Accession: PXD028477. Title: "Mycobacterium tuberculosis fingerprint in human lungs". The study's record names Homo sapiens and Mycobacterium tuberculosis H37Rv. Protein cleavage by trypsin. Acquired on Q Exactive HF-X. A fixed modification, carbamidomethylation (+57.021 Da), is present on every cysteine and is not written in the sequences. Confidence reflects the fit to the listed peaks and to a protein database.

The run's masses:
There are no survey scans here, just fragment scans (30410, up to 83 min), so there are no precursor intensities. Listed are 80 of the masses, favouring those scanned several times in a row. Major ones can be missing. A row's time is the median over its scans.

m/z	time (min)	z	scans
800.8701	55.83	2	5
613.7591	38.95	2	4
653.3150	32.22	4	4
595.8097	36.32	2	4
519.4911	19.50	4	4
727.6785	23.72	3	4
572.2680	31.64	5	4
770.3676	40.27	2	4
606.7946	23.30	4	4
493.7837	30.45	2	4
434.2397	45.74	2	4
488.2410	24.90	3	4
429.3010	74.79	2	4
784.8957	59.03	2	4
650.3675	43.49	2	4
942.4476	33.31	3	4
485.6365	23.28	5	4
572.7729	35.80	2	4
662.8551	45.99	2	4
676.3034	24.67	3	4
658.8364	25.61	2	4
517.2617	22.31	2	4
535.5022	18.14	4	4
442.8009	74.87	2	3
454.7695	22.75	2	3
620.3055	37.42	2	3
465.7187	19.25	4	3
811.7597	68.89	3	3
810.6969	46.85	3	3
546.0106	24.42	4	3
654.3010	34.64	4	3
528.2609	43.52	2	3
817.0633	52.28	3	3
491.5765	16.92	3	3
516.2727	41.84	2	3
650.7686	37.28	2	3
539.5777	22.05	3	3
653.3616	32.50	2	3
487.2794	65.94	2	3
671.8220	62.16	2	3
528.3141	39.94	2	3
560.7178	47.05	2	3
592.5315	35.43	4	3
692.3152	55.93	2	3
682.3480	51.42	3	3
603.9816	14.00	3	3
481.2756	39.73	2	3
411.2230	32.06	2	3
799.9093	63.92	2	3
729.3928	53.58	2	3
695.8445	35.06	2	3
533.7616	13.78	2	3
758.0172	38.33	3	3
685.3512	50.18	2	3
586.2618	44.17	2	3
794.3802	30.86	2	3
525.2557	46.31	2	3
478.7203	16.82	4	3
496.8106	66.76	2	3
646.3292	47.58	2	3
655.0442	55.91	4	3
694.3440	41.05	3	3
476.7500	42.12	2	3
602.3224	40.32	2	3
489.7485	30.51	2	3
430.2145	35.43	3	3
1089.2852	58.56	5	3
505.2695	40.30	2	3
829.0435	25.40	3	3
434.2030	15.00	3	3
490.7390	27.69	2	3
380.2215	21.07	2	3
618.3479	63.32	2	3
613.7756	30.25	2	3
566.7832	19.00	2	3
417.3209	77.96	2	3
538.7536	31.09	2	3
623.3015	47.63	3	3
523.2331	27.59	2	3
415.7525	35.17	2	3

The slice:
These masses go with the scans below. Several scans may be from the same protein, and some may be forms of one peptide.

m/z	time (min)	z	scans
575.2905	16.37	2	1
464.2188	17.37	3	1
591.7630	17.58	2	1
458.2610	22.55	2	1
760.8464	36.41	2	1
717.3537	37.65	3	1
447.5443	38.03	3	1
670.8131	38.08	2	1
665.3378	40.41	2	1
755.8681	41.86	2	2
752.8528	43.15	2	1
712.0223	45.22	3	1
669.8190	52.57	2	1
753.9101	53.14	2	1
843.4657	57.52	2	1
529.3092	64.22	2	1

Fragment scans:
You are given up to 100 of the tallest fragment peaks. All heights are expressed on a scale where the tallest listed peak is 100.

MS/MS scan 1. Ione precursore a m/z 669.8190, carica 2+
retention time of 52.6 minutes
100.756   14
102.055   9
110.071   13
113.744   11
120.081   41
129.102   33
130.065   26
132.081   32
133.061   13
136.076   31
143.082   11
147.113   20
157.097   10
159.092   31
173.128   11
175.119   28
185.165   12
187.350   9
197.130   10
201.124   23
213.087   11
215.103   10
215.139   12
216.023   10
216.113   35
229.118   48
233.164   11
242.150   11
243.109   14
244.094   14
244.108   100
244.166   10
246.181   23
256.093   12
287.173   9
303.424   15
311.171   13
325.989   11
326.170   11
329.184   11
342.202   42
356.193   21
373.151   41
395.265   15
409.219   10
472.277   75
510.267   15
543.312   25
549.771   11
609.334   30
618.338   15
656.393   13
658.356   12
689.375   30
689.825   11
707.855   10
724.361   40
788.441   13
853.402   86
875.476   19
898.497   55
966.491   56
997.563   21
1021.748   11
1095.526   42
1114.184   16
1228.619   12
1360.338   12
Possible identities: {"GWEIEDVTAYR": "99%"}
Protein: Probable uroporphyrin-III C-methyltransferase HemD (Uroporphyrinogen III methylase) (Urogen III methylase) (SUMT) (Urogen III methylase) (UROM) (hemD, Q6MX34)
Annotated peaks:
- immonium E, 102.055
- immonium Y, 136.076
- immonium W, 159.092
- y_1, 175.119
- a_2, 216.113
- b_2, 244.108
- b_3, 373.151
- y_3, 409.219
- y_4, 510.267
- y_5, 609.334
- y_6, 724.361
- y_7, 853.402
- y_8, 966.491
- y_9, 1095.526
Another precursor seems to contribute: IDLVNQLAPEVK/2 at m/z 669.89, with y_1 147.113, b_2 229.118, y_2 246.181, b_3 342.202, y_4 472.277, y_5 543.312, y_6 656.393, y_8 898.497, y_9 997.563

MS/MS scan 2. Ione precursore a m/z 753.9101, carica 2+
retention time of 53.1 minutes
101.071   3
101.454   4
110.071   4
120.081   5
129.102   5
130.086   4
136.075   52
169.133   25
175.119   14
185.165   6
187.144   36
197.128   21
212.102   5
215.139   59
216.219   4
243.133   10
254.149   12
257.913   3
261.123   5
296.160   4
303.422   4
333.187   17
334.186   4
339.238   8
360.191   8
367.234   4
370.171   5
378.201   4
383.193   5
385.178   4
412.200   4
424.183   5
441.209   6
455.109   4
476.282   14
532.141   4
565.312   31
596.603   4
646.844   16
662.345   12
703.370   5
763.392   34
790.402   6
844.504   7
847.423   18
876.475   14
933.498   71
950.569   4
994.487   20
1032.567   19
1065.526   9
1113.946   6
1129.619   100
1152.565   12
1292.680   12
Possible identities: {"TLYPVGITADSLTR": "99%"}
Protein: Protein translocase subunit SecA 1 (secA1, P9WGP5)
Annotated peaks:
- immonium Y, 136.075
- y_1, 175.119
- a_2, 187.144
- b_2-H2O, 197.128
- b_2, 215.139
- int(PVG), 254.149
- int(YP), 261.123
- b_3-H2O, 360.191
- int(PVGI), 367.234
- b_3, 378.201
- y_4, 476.282
- y_11²⁺, 565.312
- y_12²⁺, 646.844
- y_6, 662.345
- y_7, 763.392
- y_8, 876.475
- y_9, 933.498
- y_10, 1032.567
- y_11, 1129.619
- y_12, 1292.680

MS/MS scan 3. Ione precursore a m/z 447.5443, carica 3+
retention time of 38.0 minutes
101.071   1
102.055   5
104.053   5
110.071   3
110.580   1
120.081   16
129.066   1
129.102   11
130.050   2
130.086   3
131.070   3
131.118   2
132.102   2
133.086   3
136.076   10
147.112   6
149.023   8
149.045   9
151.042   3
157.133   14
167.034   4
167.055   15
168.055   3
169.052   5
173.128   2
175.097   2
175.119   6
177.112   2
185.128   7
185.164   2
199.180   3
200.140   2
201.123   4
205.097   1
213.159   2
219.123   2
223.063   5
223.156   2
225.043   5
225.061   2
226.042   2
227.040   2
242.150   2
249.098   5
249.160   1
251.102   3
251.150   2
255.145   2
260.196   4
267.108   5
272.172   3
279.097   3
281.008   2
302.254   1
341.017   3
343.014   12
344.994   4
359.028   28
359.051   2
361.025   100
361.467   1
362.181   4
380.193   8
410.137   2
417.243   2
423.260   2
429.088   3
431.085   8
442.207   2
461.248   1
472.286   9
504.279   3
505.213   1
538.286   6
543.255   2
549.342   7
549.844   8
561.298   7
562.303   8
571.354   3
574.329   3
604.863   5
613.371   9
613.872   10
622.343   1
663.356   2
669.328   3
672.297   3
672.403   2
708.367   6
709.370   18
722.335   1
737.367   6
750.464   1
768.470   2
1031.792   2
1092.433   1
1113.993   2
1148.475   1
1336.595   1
Possible identities: {"EHLYEMDYLK": "90%"}
Protein: Protein translocase subunit SecA 1 (secA1, P9WGP5)
Annotated peaks:
- a_1, 102.055
- immonium M, 104.053
- immonium H, 110.071
- y_1-H2O, 129.102
- y_1-NH3, 130.086
- immonium Y, 136.076
- y_1, 147.112
- b_2-H2O, 249.098
- y_2, 260.196
- b_2, 267.108
- b_3-H2O, 362.181
- b_3, 380.193
- y_3, 423.260
- y_4, 538.286
- b_4, 543.255
- y_5, 669.328
- b_5, 672.297

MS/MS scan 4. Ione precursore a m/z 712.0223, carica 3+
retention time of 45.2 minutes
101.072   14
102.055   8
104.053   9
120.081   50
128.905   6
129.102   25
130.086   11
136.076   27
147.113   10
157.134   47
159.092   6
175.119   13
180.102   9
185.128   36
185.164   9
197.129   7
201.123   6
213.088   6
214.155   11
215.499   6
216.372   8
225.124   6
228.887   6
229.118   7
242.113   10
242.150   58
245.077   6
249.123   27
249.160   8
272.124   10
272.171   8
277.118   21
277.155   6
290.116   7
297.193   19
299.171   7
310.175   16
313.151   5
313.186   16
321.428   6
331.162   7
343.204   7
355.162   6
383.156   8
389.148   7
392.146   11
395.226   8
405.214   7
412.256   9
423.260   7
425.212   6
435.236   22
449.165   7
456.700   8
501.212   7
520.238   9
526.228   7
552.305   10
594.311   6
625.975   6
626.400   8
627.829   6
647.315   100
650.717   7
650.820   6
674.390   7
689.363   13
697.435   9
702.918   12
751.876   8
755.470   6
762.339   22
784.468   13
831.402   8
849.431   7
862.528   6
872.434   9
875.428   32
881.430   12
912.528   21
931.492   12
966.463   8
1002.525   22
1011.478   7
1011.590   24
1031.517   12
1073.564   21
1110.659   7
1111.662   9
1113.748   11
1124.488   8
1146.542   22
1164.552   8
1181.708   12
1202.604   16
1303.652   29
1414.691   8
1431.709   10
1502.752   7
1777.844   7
Possible identities: {"LAGMTGTAQTEAAELHEIYK": "99%"}
Protein: Protein translocase subunit SecA 1 (secA1, P9WGP5)
Annotated peaks:
- immonium Q, 101.072
- immonium E, 102.055
- immonium M, 104.053
- y_1-H2O, 129.102
- y_1-NH3, 130.086
- immonium Y, 136.076
- y_1, 147.113
- a_2, 157.134
- b_2, 185.128
- a_3, 214.155
- b_3, 242.150
- int(EAA), 272.124
- int(GMT), 290.116
- y_2, 310.175
- int(TGTA), 331.162
- y_3, 423.260
- y_4, 552.305
- y_5, 689.363
- y_13²⁺, 751.876
- b_9, 831.402
- y_16-H2O²⁺, 872.434
- y_16²⁺, 881.430
- y_7, 931.492
- y_18-H2O²⁺, 966.463
- y_8, 1002.525
- y_9, 1073.564
- y_10, 1202.604
- y_11, 1303.652
- y_12-NH3, 1414.691
- y_12, 1431.709
- y_13, 1502.752
Another precursor seems to contribute: FEDGVLDPDYPR/2 at m/z 711.83, with y_1 175.119, y_2 272.171, b_2 277.118, b_3 392.146, y_3 435.236, b_4 449.165, y_5 647.315, y_6 762.339, y_7 875.428, y_9 1031.517, y_10 1146.542

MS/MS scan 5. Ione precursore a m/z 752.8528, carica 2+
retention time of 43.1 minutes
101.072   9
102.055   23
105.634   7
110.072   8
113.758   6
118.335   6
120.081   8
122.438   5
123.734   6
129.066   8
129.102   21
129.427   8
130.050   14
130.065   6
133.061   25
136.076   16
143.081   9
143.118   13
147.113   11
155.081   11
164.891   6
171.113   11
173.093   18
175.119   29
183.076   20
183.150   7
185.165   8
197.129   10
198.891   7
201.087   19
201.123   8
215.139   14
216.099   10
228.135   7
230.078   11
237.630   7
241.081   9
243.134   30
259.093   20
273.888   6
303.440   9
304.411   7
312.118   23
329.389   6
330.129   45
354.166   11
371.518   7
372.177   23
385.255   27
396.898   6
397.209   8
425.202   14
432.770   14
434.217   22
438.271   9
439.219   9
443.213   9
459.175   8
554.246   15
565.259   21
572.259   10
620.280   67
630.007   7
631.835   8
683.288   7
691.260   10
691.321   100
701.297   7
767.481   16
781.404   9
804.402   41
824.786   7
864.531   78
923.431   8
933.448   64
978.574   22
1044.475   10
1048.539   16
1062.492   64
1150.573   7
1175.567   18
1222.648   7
Possible identities: {"EAELEEIAGEGAMR": "99%"}
Protein: Protein translocase subunit SecA 1 (secA1, P9WGP5)
Annotated peaks:
- int(AG-CO), 101.072
- a_1, 102.055
- int(AG), 129.066
- a_2, 173.093
- y_1, 175.119
- b_2-H2O, 183.076
- b_2, 201.087
- int(EL-CO), 215.139
- int(EE-H2O), 241.081
- int(EL), 243.134
- int(EE), 259.093
- b_3-H2O, 312.118
- b_3, 330.129
- int(ELE-H2O), 354.166
- int(ELE), 372.177
- b_4-H2O, 425.202
- y_4, 434.217
- b_4, 443.213
- b_5-H2O, 554.246
- b_5, 572.259
- y_6, 620.280
- b_6-H2O, 683.288
- y_7, 691.321
- b_6, 701.297
- y_8, 804.402
- y_9, 933.448
- y_10-H2O, 1044.475
- y_10, 1062.492
- y_11, 1175.567

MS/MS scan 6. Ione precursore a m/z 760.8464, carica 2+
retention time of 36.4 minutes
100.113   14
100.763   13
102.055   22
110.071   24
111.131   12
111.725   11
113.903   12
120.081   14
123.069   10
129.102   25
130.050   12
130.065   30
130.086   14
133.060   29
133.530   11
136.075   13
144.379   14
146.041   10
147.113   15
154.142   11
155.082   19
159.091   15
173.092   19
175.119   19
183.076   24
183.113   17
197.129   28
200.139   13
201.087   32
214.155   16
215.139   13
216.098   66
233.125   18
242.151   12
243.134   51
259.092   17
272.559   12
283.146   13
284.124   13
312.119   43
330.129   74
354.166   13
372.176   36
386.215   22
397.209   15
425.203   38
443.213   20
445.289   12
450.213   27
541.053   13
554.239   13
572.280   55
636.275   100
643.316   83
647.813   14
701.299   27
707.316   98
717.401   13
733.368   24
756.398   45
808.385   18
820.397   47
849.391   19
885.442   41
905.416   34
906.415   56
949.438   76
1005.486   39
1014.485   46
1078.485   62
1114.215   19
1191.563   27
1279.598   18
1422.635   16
Compared with scan 5, the neutral mass is about 15.99 Da heavier. Shared peaks include that scan's b_2, b_3, b_4, b_6 and y_1. Shifted by that mass: that scan's y_4 to 450.213, y_6 to 636.275, y_7 to 707.316, y_8 to 820.397, y_9 to 949.438.
Possible identities: {"EAELEEIAGEGAM[Oxidation]R": "99%"}
Protein: Protein translocase subunit SecA 1 (secA1, P9WGP5)
Annotated peaks:
- a_1, 102.055
- a_2, 173.092
- y_1, 175.119
- b_2-H2O, 183.076
- b_2, 201.087
- int(IAG), 242.151
- b_3-H2O, 312.119
- b_3, 330.129
- int(ELE-H2O), 354.166
- int(ELE), 372.176
- y_4-CH4SO, 386.215
- b_4-H2O, 425.203
- b_4, 443.213
- y_4, 450.213
- y_6-CH4SO, 572.280
- y_6, 636.275
- y_7-CH4SO, 643.316
- b_6, 701.299
- y_7, 707.316
- y_8-CH4SO, 756.398
- y_8, 820.397
- y_9-CH4SO, 885.442
- y_9, 949.438
- y_10-CH4SO, 1014.485
- y_10, 1078.485
- y_11, 1191.563

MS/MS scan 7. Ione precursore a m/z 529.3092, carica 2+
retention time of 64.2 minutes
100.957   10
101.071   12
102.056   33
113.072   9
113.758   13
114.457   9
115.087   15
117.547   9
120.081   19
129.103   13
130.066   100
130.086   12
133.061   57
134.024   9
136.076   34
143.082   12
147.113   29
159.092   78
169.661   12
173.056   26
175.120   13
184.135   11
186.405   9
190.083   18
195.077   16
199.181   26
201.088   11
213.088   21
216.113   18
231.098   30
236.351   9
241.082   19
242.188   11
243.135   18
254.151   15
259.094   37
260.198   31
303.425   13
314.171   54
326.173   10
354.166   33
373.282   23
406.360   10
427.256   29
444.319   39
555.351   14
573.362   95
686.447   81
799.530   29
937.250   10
Possible identities: {"EELLEALLK": "99%"}
Protein: Protein translocase subunit SecA 1 (secA1, P9WGP5)
Annotated peaks:
- a_1, 102.056
- y_1-H2O, 129.103
- y_1-NH3, 130.086
- y_1, 147.113
- a_2, 231.098
- b_2-H2O, 241.082
- y_2-H2O, 242.188
- b_2, 259.094
- y_2, 260.198
- int(LEA), 314.171
- b_3-H2O, 354.166
- y_3, 373.282
- int(LLEA), 427.256
- y_4, 444.319
- y_5-H2O, 555.351
- y_5, 573.362
- y_6, 686.447
- y_7, 799.530

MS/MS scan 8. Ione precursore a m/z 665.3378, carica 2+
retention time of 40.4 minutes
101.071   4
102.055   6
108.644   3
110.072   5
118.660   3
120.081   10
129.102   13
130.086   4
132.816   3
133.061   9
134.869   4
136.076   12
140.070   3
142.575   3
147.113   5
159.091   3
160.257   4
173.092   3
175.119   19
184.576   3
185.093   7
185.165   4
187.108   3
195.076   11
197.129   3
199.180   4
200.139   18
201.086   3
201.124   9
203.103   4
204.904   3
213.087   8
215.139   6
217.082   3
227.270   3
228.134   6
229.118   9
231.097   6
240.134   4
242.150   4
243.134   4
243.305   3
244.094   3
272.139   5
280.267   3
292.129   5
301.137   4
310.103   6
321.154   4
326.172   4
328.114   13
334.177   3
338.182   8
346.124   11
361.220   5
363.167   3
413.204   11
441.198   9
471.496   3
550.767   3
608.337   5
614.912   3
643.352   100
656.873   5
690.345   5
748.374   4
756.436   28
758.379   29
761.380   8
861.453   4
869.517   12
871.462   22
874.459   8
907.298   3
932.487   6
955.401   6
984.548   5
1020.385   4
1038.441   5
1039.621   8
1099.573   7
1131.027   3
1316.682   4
Possible identities: {"ETDLLDPANSVR": "99%"}
Protein: Uncharacterized aminopeptidase Rv1333 (Rv1333, P9WM23)
Annotated peaks:
- a_1, 102.055
- y_1, 175.119
- a_2, 203.103
- b_2-H2O, 213.087
- b_2, 231.097
- int(LDP), 326.172
- b_3-H2O, 328.114
- b_3, 346.124
- y_3, 361.220
- b_4-H2O, 441.198
- y_6, 643.352
- y_7, 758.379
- y_8, 871.462
- y_9, 984.548
- y_10, 1099.573

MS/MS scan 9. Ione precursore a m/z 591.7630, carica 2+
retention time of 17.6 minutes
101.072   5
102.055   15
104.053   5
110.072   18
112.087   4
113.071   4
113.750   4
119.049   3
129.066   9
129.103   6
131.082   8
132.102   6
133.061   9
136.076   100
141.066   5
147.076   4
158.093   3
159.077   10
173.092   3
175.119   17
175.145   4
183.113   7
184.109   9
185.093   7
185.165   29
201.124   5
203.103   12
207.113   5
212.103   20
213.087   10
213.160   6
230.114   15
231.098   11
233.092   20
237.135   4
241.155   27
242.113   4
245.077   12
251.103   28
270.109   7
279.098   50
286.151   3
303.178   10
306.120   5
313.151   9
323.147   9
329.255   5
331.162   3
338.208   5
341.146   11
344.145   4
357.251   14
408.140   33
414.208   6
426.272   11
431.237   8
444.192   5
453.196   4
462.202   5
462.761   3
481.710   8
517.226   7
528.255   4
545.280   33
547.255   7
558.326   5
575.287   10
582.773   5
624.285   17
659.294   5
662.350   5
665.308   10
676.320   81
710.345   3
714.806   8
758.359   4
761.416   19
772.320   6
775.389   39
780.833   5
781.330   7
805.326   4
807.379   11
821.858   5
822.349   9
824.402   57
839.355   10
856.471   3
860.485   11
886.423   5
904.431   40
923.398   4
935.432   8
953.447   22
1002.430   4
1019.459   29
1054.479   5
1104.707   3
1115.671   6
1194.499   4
Possible identities: {"YDEVMNQQR": "99%"}
Protein: Protein translocase subunit SecA 1 (secA1, P9WGP5)
Annotated peaks:
- immonium Q, 101.072
- immonium E, 102.055
- immonium M, 104.053
- immonium R-NH3, 112.087
- immonium Y, 136.076
- y_1-NH3, 158.093
- y_1, 175.119
- int(DE), 245.077
- a_2, 251.103
- b_2, 279.098
- y_2-NH3, 286.151
- y_2, 303.178
- int(DEV), 344.145
- b_3, 408.140
- y_3-NH3, 414.208
- y_3, 431.237
- y_4-NH3, 528.255
- y_4, 545.280
- y_5-NH3, 659.294
- y_5, 676.320
- y_6-NH3, 758.359
- y_6, 775.389
- y_7-H2O, 886.423
- y_7, 904.431
- y_8-NH3, 1002.430
- y_8, 1019.459
Another precursor seems to contribute: ANHVVSGITER/2 at m/z 591.82, with b_3 323.147, y_6 662.350, y_7 761.416, y_8 860.485

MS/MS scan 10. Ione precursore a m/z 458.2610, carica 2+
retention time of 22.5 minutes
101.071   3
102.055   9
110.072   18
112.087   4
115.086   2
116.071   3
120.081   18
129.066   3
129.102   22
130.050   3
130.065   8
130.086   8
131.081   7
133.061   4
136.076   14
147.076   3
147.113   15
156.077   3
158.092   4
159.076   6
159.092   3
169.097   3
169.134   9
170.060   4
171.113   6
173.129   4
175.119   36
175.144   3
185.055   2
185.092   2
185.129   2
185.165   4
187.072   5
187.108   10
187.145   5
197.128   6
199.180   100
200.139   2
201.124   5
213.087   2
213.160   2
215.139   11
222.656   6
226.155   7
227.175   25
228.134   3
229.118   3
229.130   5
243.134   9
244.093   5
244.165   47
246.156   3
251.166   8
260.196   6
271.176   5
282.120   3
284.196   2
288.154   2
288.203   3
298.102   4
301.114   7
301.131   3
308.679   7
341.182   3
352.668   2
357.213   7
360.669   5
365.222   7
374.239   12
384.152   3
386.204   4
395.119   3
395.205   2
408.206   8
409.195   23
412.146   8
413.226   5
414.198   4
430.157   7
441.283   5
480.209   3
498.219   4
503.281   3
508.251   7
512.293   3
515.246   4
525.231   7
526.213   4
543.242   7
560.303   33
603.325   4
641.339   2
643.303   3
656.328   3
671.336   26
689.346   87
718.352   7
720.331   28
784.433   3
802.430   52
Possible identities: {"ILEGENLK": "99%"}
Protein: Protein translocase subunit SecA 1 (secA1, P9WGP5)
Annotated peaks:
- immonium E, 102.055
- y_1-H2O, 129.102
- y_1-NH3, 130.086
- y_1, 147.113
- int(EG-CO), 159.076
- int(EG), 187.072
- a_2, 199.180
- int(NL-CO), 200.139
- int(LE-CO), 215.139
- b_2, 227.175
- int(NL), 228.134
- int(LE), 243.134
- int(EN), 244.093
- y_2, 260.196
- int(GEN), 301.114
- y_3-NH3, 357.213
- y_3, 374.239
- int(GENL), 414.198
- int(EGEN), 430.157
- y_4, 503.281
- y_5, 560.303
- b_6, 656.328
- y_6-H2O, 671.336
- y_6, 689.346
- y_7, 802.430

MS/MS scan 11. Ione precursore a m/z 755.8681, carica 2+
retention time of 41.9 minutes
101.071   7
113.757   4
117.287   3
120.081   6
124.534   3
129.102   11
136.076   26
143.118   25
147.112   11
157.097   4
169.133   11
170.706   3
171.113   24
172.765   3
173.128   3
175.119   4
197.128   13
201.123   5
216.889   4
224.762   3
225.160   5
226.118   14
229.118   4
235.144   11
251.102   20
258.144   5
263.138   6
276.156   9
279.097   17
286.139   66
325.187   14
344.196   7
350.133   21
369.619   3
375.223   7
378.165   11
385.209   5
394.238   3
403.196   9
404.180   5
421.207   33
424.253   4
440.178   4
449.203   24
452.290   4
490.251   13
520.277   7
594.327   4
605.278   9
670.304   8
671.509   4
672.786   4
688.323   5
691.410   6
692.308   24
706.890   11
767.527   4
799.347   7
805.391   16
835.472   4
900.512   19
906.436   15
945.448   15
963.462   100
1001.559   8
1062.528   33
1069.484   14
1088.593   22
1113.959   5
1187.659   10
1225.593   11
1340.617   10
Possible identities: {"VADYVGTLSDDVEK": "99%"}
Protein: Protein translocase subunit SecA 1 (secA1, P9WGP5)
Annotated peaks:
- y_1-H2O, 129.102
- immonium Y, 136.076
- a_2, 143.118
- y_1, 147.112
- int(VG), 157.097
- b_2, 171.113
- int(LS-CO), 173.128
- int(LS), 201.123
- int(VE), 229.118
- int(YV-CO), 235.144
- int(DY-CO), 251.102
- a_3, 258.144
- int(YV), 263.138
- y_2, 276.156
- int(DY), 279.097
- b_3, 286.139
- int(ADY), 350.133
- y_3, 375.223
- int(DYV), 378.165
- y_7²⁺, 403.196
- a_4, 421.207
- b_4, 449.203
- y_4, 490.251
- y_5, 605.278
- b_7-H2O, 688.323
- y_6, 692.308
- y_7, 805.391
- y_8, 906.436
- y_9-H2O, 945.448
- y_9, 963.462
- y_10, 1062.528
- y_11, 1225.593
- y_12, 1340.617

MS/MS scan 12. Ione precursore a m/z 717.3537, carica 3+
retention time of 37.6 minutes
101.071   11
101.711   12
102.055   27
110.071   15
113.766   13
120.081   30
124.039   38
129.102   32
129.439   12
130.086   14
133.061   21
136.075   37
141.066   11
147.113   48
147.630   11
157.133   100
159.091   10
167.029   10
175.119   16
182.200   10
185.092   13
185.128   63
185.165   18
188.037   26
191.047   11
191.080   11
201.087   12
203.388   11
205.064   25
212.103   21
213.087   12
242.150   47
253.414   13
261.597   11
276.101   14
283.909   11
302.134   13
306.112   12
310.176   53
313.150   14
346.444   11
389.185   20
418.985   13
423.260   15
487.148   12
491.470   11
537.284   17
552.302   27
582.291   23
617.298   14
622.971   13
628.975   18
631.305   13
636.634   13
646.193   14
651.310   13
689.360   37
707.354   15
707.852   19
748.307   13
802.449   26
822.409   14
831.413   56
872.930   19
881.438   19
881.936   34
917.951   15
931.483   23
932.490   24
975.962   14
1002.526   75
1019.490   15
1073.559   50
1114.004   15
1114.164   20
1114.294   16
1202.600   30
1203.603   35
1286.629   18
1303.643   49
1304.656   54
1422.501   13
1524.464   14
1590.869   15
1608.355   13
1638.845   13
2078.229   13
Compared with scan 4, this peptide measures about 15.99 Da heavier. The peaks in common include scan 4's y_4, y_5, y_7, y_8, y_9, y_10, y_11 and y_16²⁺.
Possible identities: {"LAGM[Oxidation]TGTAQTEAAELHEIYK": "99%"}
Protein: Protein translocase subunit SecA 1 (secA1, P9WGP5)
Annotated peaks:
- immonium Q, 101.071
- immonium E, 102.055
- immonium H, 110.071
- y_1-H2O, 129.102
- y_1-NH3, 130.086
- immonium Y, 136.075
- y_1, 147.113
- a_2, 157.133
- b_2, 185.128
- int(EA), 201.087
- int(GM[Oxidation]), 205.064
- b_3, 242.150
- int(AGM[Oxidation]), 276.101
- int(TEA), 302.134
- int(GM[Oxidation]T), 306.112
- y_2, 310.176
- b_4, 389.185
- y_3, 423.260
- y_9²⁺, 537.284
- y_4, 552.302
- y_5, 689.360
- y_12-H2O²⁺, 707.354
- y_12-NH3²⁺, 707.852
- y_6, 802.449
- y_16-NH3²⁺, 872.930
- y_16²⁺, 881.438
- y_16²⁺ 13C, 881.936
- y_7, 931.483
- y_7 13C, 932.490
- y_8, 1002.526
- y_9, 1073.559
- y_10, 1202.600
- y_10 13C, 1203.603
- y_11-NH3, 1286.629
- y_11, 1303.643
- y_11 13C, 1304.656

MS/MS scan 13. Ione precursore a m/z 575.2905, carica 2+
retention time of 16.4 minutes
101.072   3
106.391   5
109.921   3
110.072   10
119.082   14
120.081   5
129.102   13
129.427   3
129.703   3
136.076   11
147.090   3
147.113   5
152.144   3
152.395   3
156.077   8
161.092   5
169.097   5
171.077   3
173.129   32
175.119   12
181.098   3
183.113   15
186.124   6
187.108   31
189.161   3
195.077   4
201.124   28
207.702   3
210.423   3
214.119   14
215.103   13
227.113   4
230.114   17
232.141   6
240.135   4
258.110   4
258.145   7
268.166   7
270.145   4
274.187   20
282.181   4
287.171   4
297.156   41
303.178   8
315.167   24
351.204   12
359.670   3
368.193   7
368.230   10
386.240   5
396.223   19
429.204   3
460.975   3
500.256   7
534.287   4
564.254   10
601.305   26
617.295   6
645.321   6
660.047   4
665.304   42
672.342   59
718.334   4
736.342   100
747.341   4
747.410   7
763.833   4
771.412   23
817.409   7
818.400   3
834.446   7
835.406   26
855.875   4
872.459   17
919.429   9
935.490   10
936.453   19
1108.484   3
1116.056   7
Possible identities: {"GGVTVATNM[Oxidation]AGR": "99%"}
Protein: Protein translocase subunit SecA 1 (secA1, P9WGP5)
Annotated peaks:
- y_1, 175.119
- a_3, 186.124
- b_3, 214.119
- y_2, 232.141
- int(GVT-H2O), 240.135
- int(GVT), 258.145
- a_4, 287.171
- b_4-H2O, 297.156
- y_3, 303.178
- b_4, 315.167
- y_7-H2O²⁺, 359.670
- b_5-H2O, 396.223
- y_5-CH4SO, 500.256
- y_5, 564.254
- y_6-CH4SO, 601.305
- y_6, 665.304
- y_7-CH4SO, 672.342
- y_7-H2O, 718.334
- y_7, 736.342
- y_8-CH4SO, 771.412
- y_8, 835.406
- y_9-CH4SO, 872.459
- y_9-NH3, 919.429
- y_9, 936.453

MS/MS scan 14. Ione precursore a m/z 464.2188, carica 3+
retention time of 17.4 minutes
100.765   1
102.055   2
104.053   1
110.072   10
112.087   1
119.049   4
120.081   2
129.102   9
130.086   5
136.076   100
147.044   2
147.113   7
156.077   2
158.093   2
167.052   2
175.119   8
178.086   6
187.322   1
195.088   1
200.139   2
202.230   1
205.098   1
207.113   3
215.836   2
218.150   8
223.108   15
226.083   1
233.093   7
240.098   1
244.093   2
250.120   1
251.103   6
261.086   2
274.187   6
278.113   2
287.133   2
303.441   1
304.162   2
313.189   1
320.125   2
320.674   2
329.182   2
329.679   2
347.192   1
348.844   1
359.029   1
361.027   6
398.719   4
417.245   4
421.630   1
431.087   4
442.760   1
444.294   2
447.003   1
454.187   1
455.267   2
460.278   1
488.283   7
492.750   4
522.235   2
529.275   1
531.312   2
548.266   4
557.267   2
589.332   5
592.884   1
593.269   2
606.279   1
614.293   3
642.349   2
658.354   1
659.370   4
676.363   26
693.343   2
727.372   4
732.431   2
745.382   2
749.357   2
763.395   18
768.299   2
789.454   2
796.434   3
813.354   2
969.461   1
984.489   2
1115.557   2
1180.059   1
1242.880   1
Possible identities: {"YNEGMHQAIEAK": "99%"}
Protein: Protein translocase subunit SecA 1 (secA1, P9WGP5)
Annotated peaks:
- immonium E, 102.055
- immonium M, 104.053
- immonium H, 110.072
- y_1-H2O, 129.102
- y_1-NH3, 130.086
- immonium Y, 136.076
- y_1, 147.113
- y_2-H2O, 200.139
- y_2, 218.150
- int(NE-H2O), 226.083
- int(NE), 244.093
- a_2, 250.120
- b_2-NH3, 261.086
- b_2, 278.113
- int(QAI), 313.189
- y_3-H2O, 329.182
- y_3, 347.192
- y_7²⁺, 398.719
- int(GMHQ), 454.187
- y_4, 460.278
- y_9²⁺, 492.750
- y_5, 531.312
- y_10-H2O²⁺, 548.266
- y_10²⁺, 557.267
- y_11²⁺, 614.293
- y_6-NH3, 642.349
- y_6, 659.370
- y_7, 796.434
- y_9, 984.489
Another precursor seems to contribute: YSSTALER/2 at m/z 463.73, with y_1 175.119, b_2 251.103, y_2 304.162, y_3 417.245, y_4 488.283, y_5 589.332, y_6 676.363, y_7 763.395

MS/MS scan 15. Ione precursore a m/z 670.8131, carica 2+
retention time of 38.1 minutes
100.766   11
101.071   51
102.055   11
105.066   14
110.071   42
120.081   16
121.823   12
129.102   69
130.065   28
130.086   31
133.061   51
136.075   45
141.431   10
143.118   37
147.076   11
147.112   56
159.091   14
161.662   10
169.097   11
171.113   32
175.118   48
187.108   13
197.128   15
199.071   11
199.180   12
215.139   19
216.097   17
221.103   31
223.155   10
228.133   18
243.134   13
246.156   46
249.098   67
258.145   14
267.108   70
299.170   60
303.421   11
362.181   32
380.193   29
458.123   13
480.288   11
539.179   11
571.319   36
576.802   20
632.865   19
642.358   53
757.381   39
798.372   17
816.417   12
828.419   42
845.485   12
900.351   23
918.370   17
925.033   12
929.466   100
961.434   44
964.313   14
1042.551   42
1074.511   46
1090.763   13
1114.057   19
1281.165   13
The same neutral mass as scan 3, at another charge and at about the same time. Shared peaks include scan 3's b_2, b_3 and y_1.
Possible identities: {"EHLYEMDYLK": "99%"}
Protein: Protein translocase subunit SecA 1 (secA1, P9WGP5)
Annotated peaks:
- a_1, 102.055
- immonium H, 110.071
- y_1-H2O, 129.102
- y_1-NH3, 130.086
- immonium Y, 136.075
- y_1, 147.112
- b_2-H2O, 249.098
- b_2, 267.108
- b_3-H2O, 362.181
- b_3, 380.193
- int(YEMD), 539.179
- y_6, 798.372
- b_7-H2O, 900.351
- b_7, 918.370
- y_7, 961.434
- y_8, 1074.511
Another precursor seems to contribute: AVQLTADAPLDAR/2 at m/z 670.86, with b_2 171.113, y_1 175.118, y_2 246.156, b_3 299.170, y_5 571.319, y_6 642.358, y_7 757.381, y_8 828.419, y_9 929.466, y_10 1042.551

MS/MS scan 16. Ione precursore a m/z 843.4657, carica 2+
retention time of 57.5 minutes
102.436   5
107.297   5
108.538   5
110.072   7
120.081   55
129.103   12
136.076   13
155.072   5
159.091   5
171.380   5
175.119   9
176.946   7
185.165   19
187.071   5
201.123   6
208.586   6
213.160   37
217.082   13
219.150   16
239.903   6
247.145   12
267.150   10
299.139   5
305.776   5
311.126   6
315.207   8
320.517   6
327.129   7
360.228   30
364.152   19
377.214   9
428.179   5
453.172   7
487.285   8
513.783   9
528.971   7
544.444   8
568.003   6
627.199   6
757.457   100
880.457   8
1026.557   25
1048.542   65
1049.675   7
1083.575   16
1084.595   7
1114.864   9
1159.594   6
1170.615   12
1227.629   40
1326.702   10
Possible identities: {"IVFVGSGPGDPGLLTTR": "99%"}
Protein: Probable uroporphyrin-III C-methyltransferase HemD (Uroporphyrinogen III methylase) (Urogen III methylase) (SUMT) (Urogen III methylase) (UROM) (hemD, Q6MX34)
Annotated peaks:
- immonium F, 120.081
- y_1, 175.119
- a_2, 185.165
- b_2, 213.160
- int(VF-CO), 219.150
- int(VF), 247.145
- int(GPGD), 327.129
- b_3, 360.228
- y_3, 377.214
- y_10²⁺, 513.783
- y_7, 757.457
- y_10, 1026.557
- y_11, 1083.575
- y_12, 1170.615
- y_13, 1227.629
- y_14, 1326.702

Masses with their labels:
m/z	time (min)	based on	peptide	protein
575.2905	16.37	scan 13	GGVTVATNM[Oxidation]AGR	secA1
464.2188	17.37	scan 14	YNEGMHQAIEAK	secA1
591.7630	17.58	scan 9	YDEVMNQQR	secA1
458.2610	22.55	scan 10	ILEGENLK	secA1
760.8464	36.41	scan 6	EAELEEIAGEGAM[Oxidation]R	secA1
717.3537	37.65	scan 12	LAGM[Oxidation]TGTAQTEAAELHEIYK	secA1
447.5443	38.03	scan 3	EHLYEMDYLK	secA1
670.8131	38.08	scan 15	EHLYEMDYLK	secA1
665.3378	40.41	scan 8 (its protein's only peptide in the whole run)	ETDLLDPANSVR	Rv1333 (rests on one peptide)
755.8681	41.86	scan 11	VADYVGTLSDDVEK	secA1
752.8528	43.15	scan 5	EAELEEIAGEGAMR	secA1
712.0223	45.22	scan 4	LAGMTGTAQTEAAELHEIYK	secA1
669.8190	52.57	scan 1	GWEIEDVTAYR	hemD
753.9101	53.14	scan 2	TLYPVGITADSLTR	secA1
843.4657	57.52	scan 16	IVFVGSGPGDPGLLTTR	hemD
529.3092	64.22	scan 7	EELLEALLK	secA1

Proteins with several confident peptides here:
- Scans 1 and 16: 2 peptides of Probable uroporphyrin-III C-methyltransferase HemD (Uroporphyrinogen III methylase) (Urogen III methylase) (SUMT) (Urogen III methylase) (UROM) (hemD, Q6MX34). These scans cover residues 12-28 and 451-461 of its 565 residues.
- Scans 2, 3, 4, 5, 6, 7, 9, 10, 11, 12, 13, 14 and 15: 10 peptides of Protein translocase subunit SecA 1 (secA1, P9WGP5). These scans cover residues 20-33, 330-341, 368-387, 479-490, 644-652, 662-669, 707-720, 733-741, 751-764 and 781-790 of its 949 residues.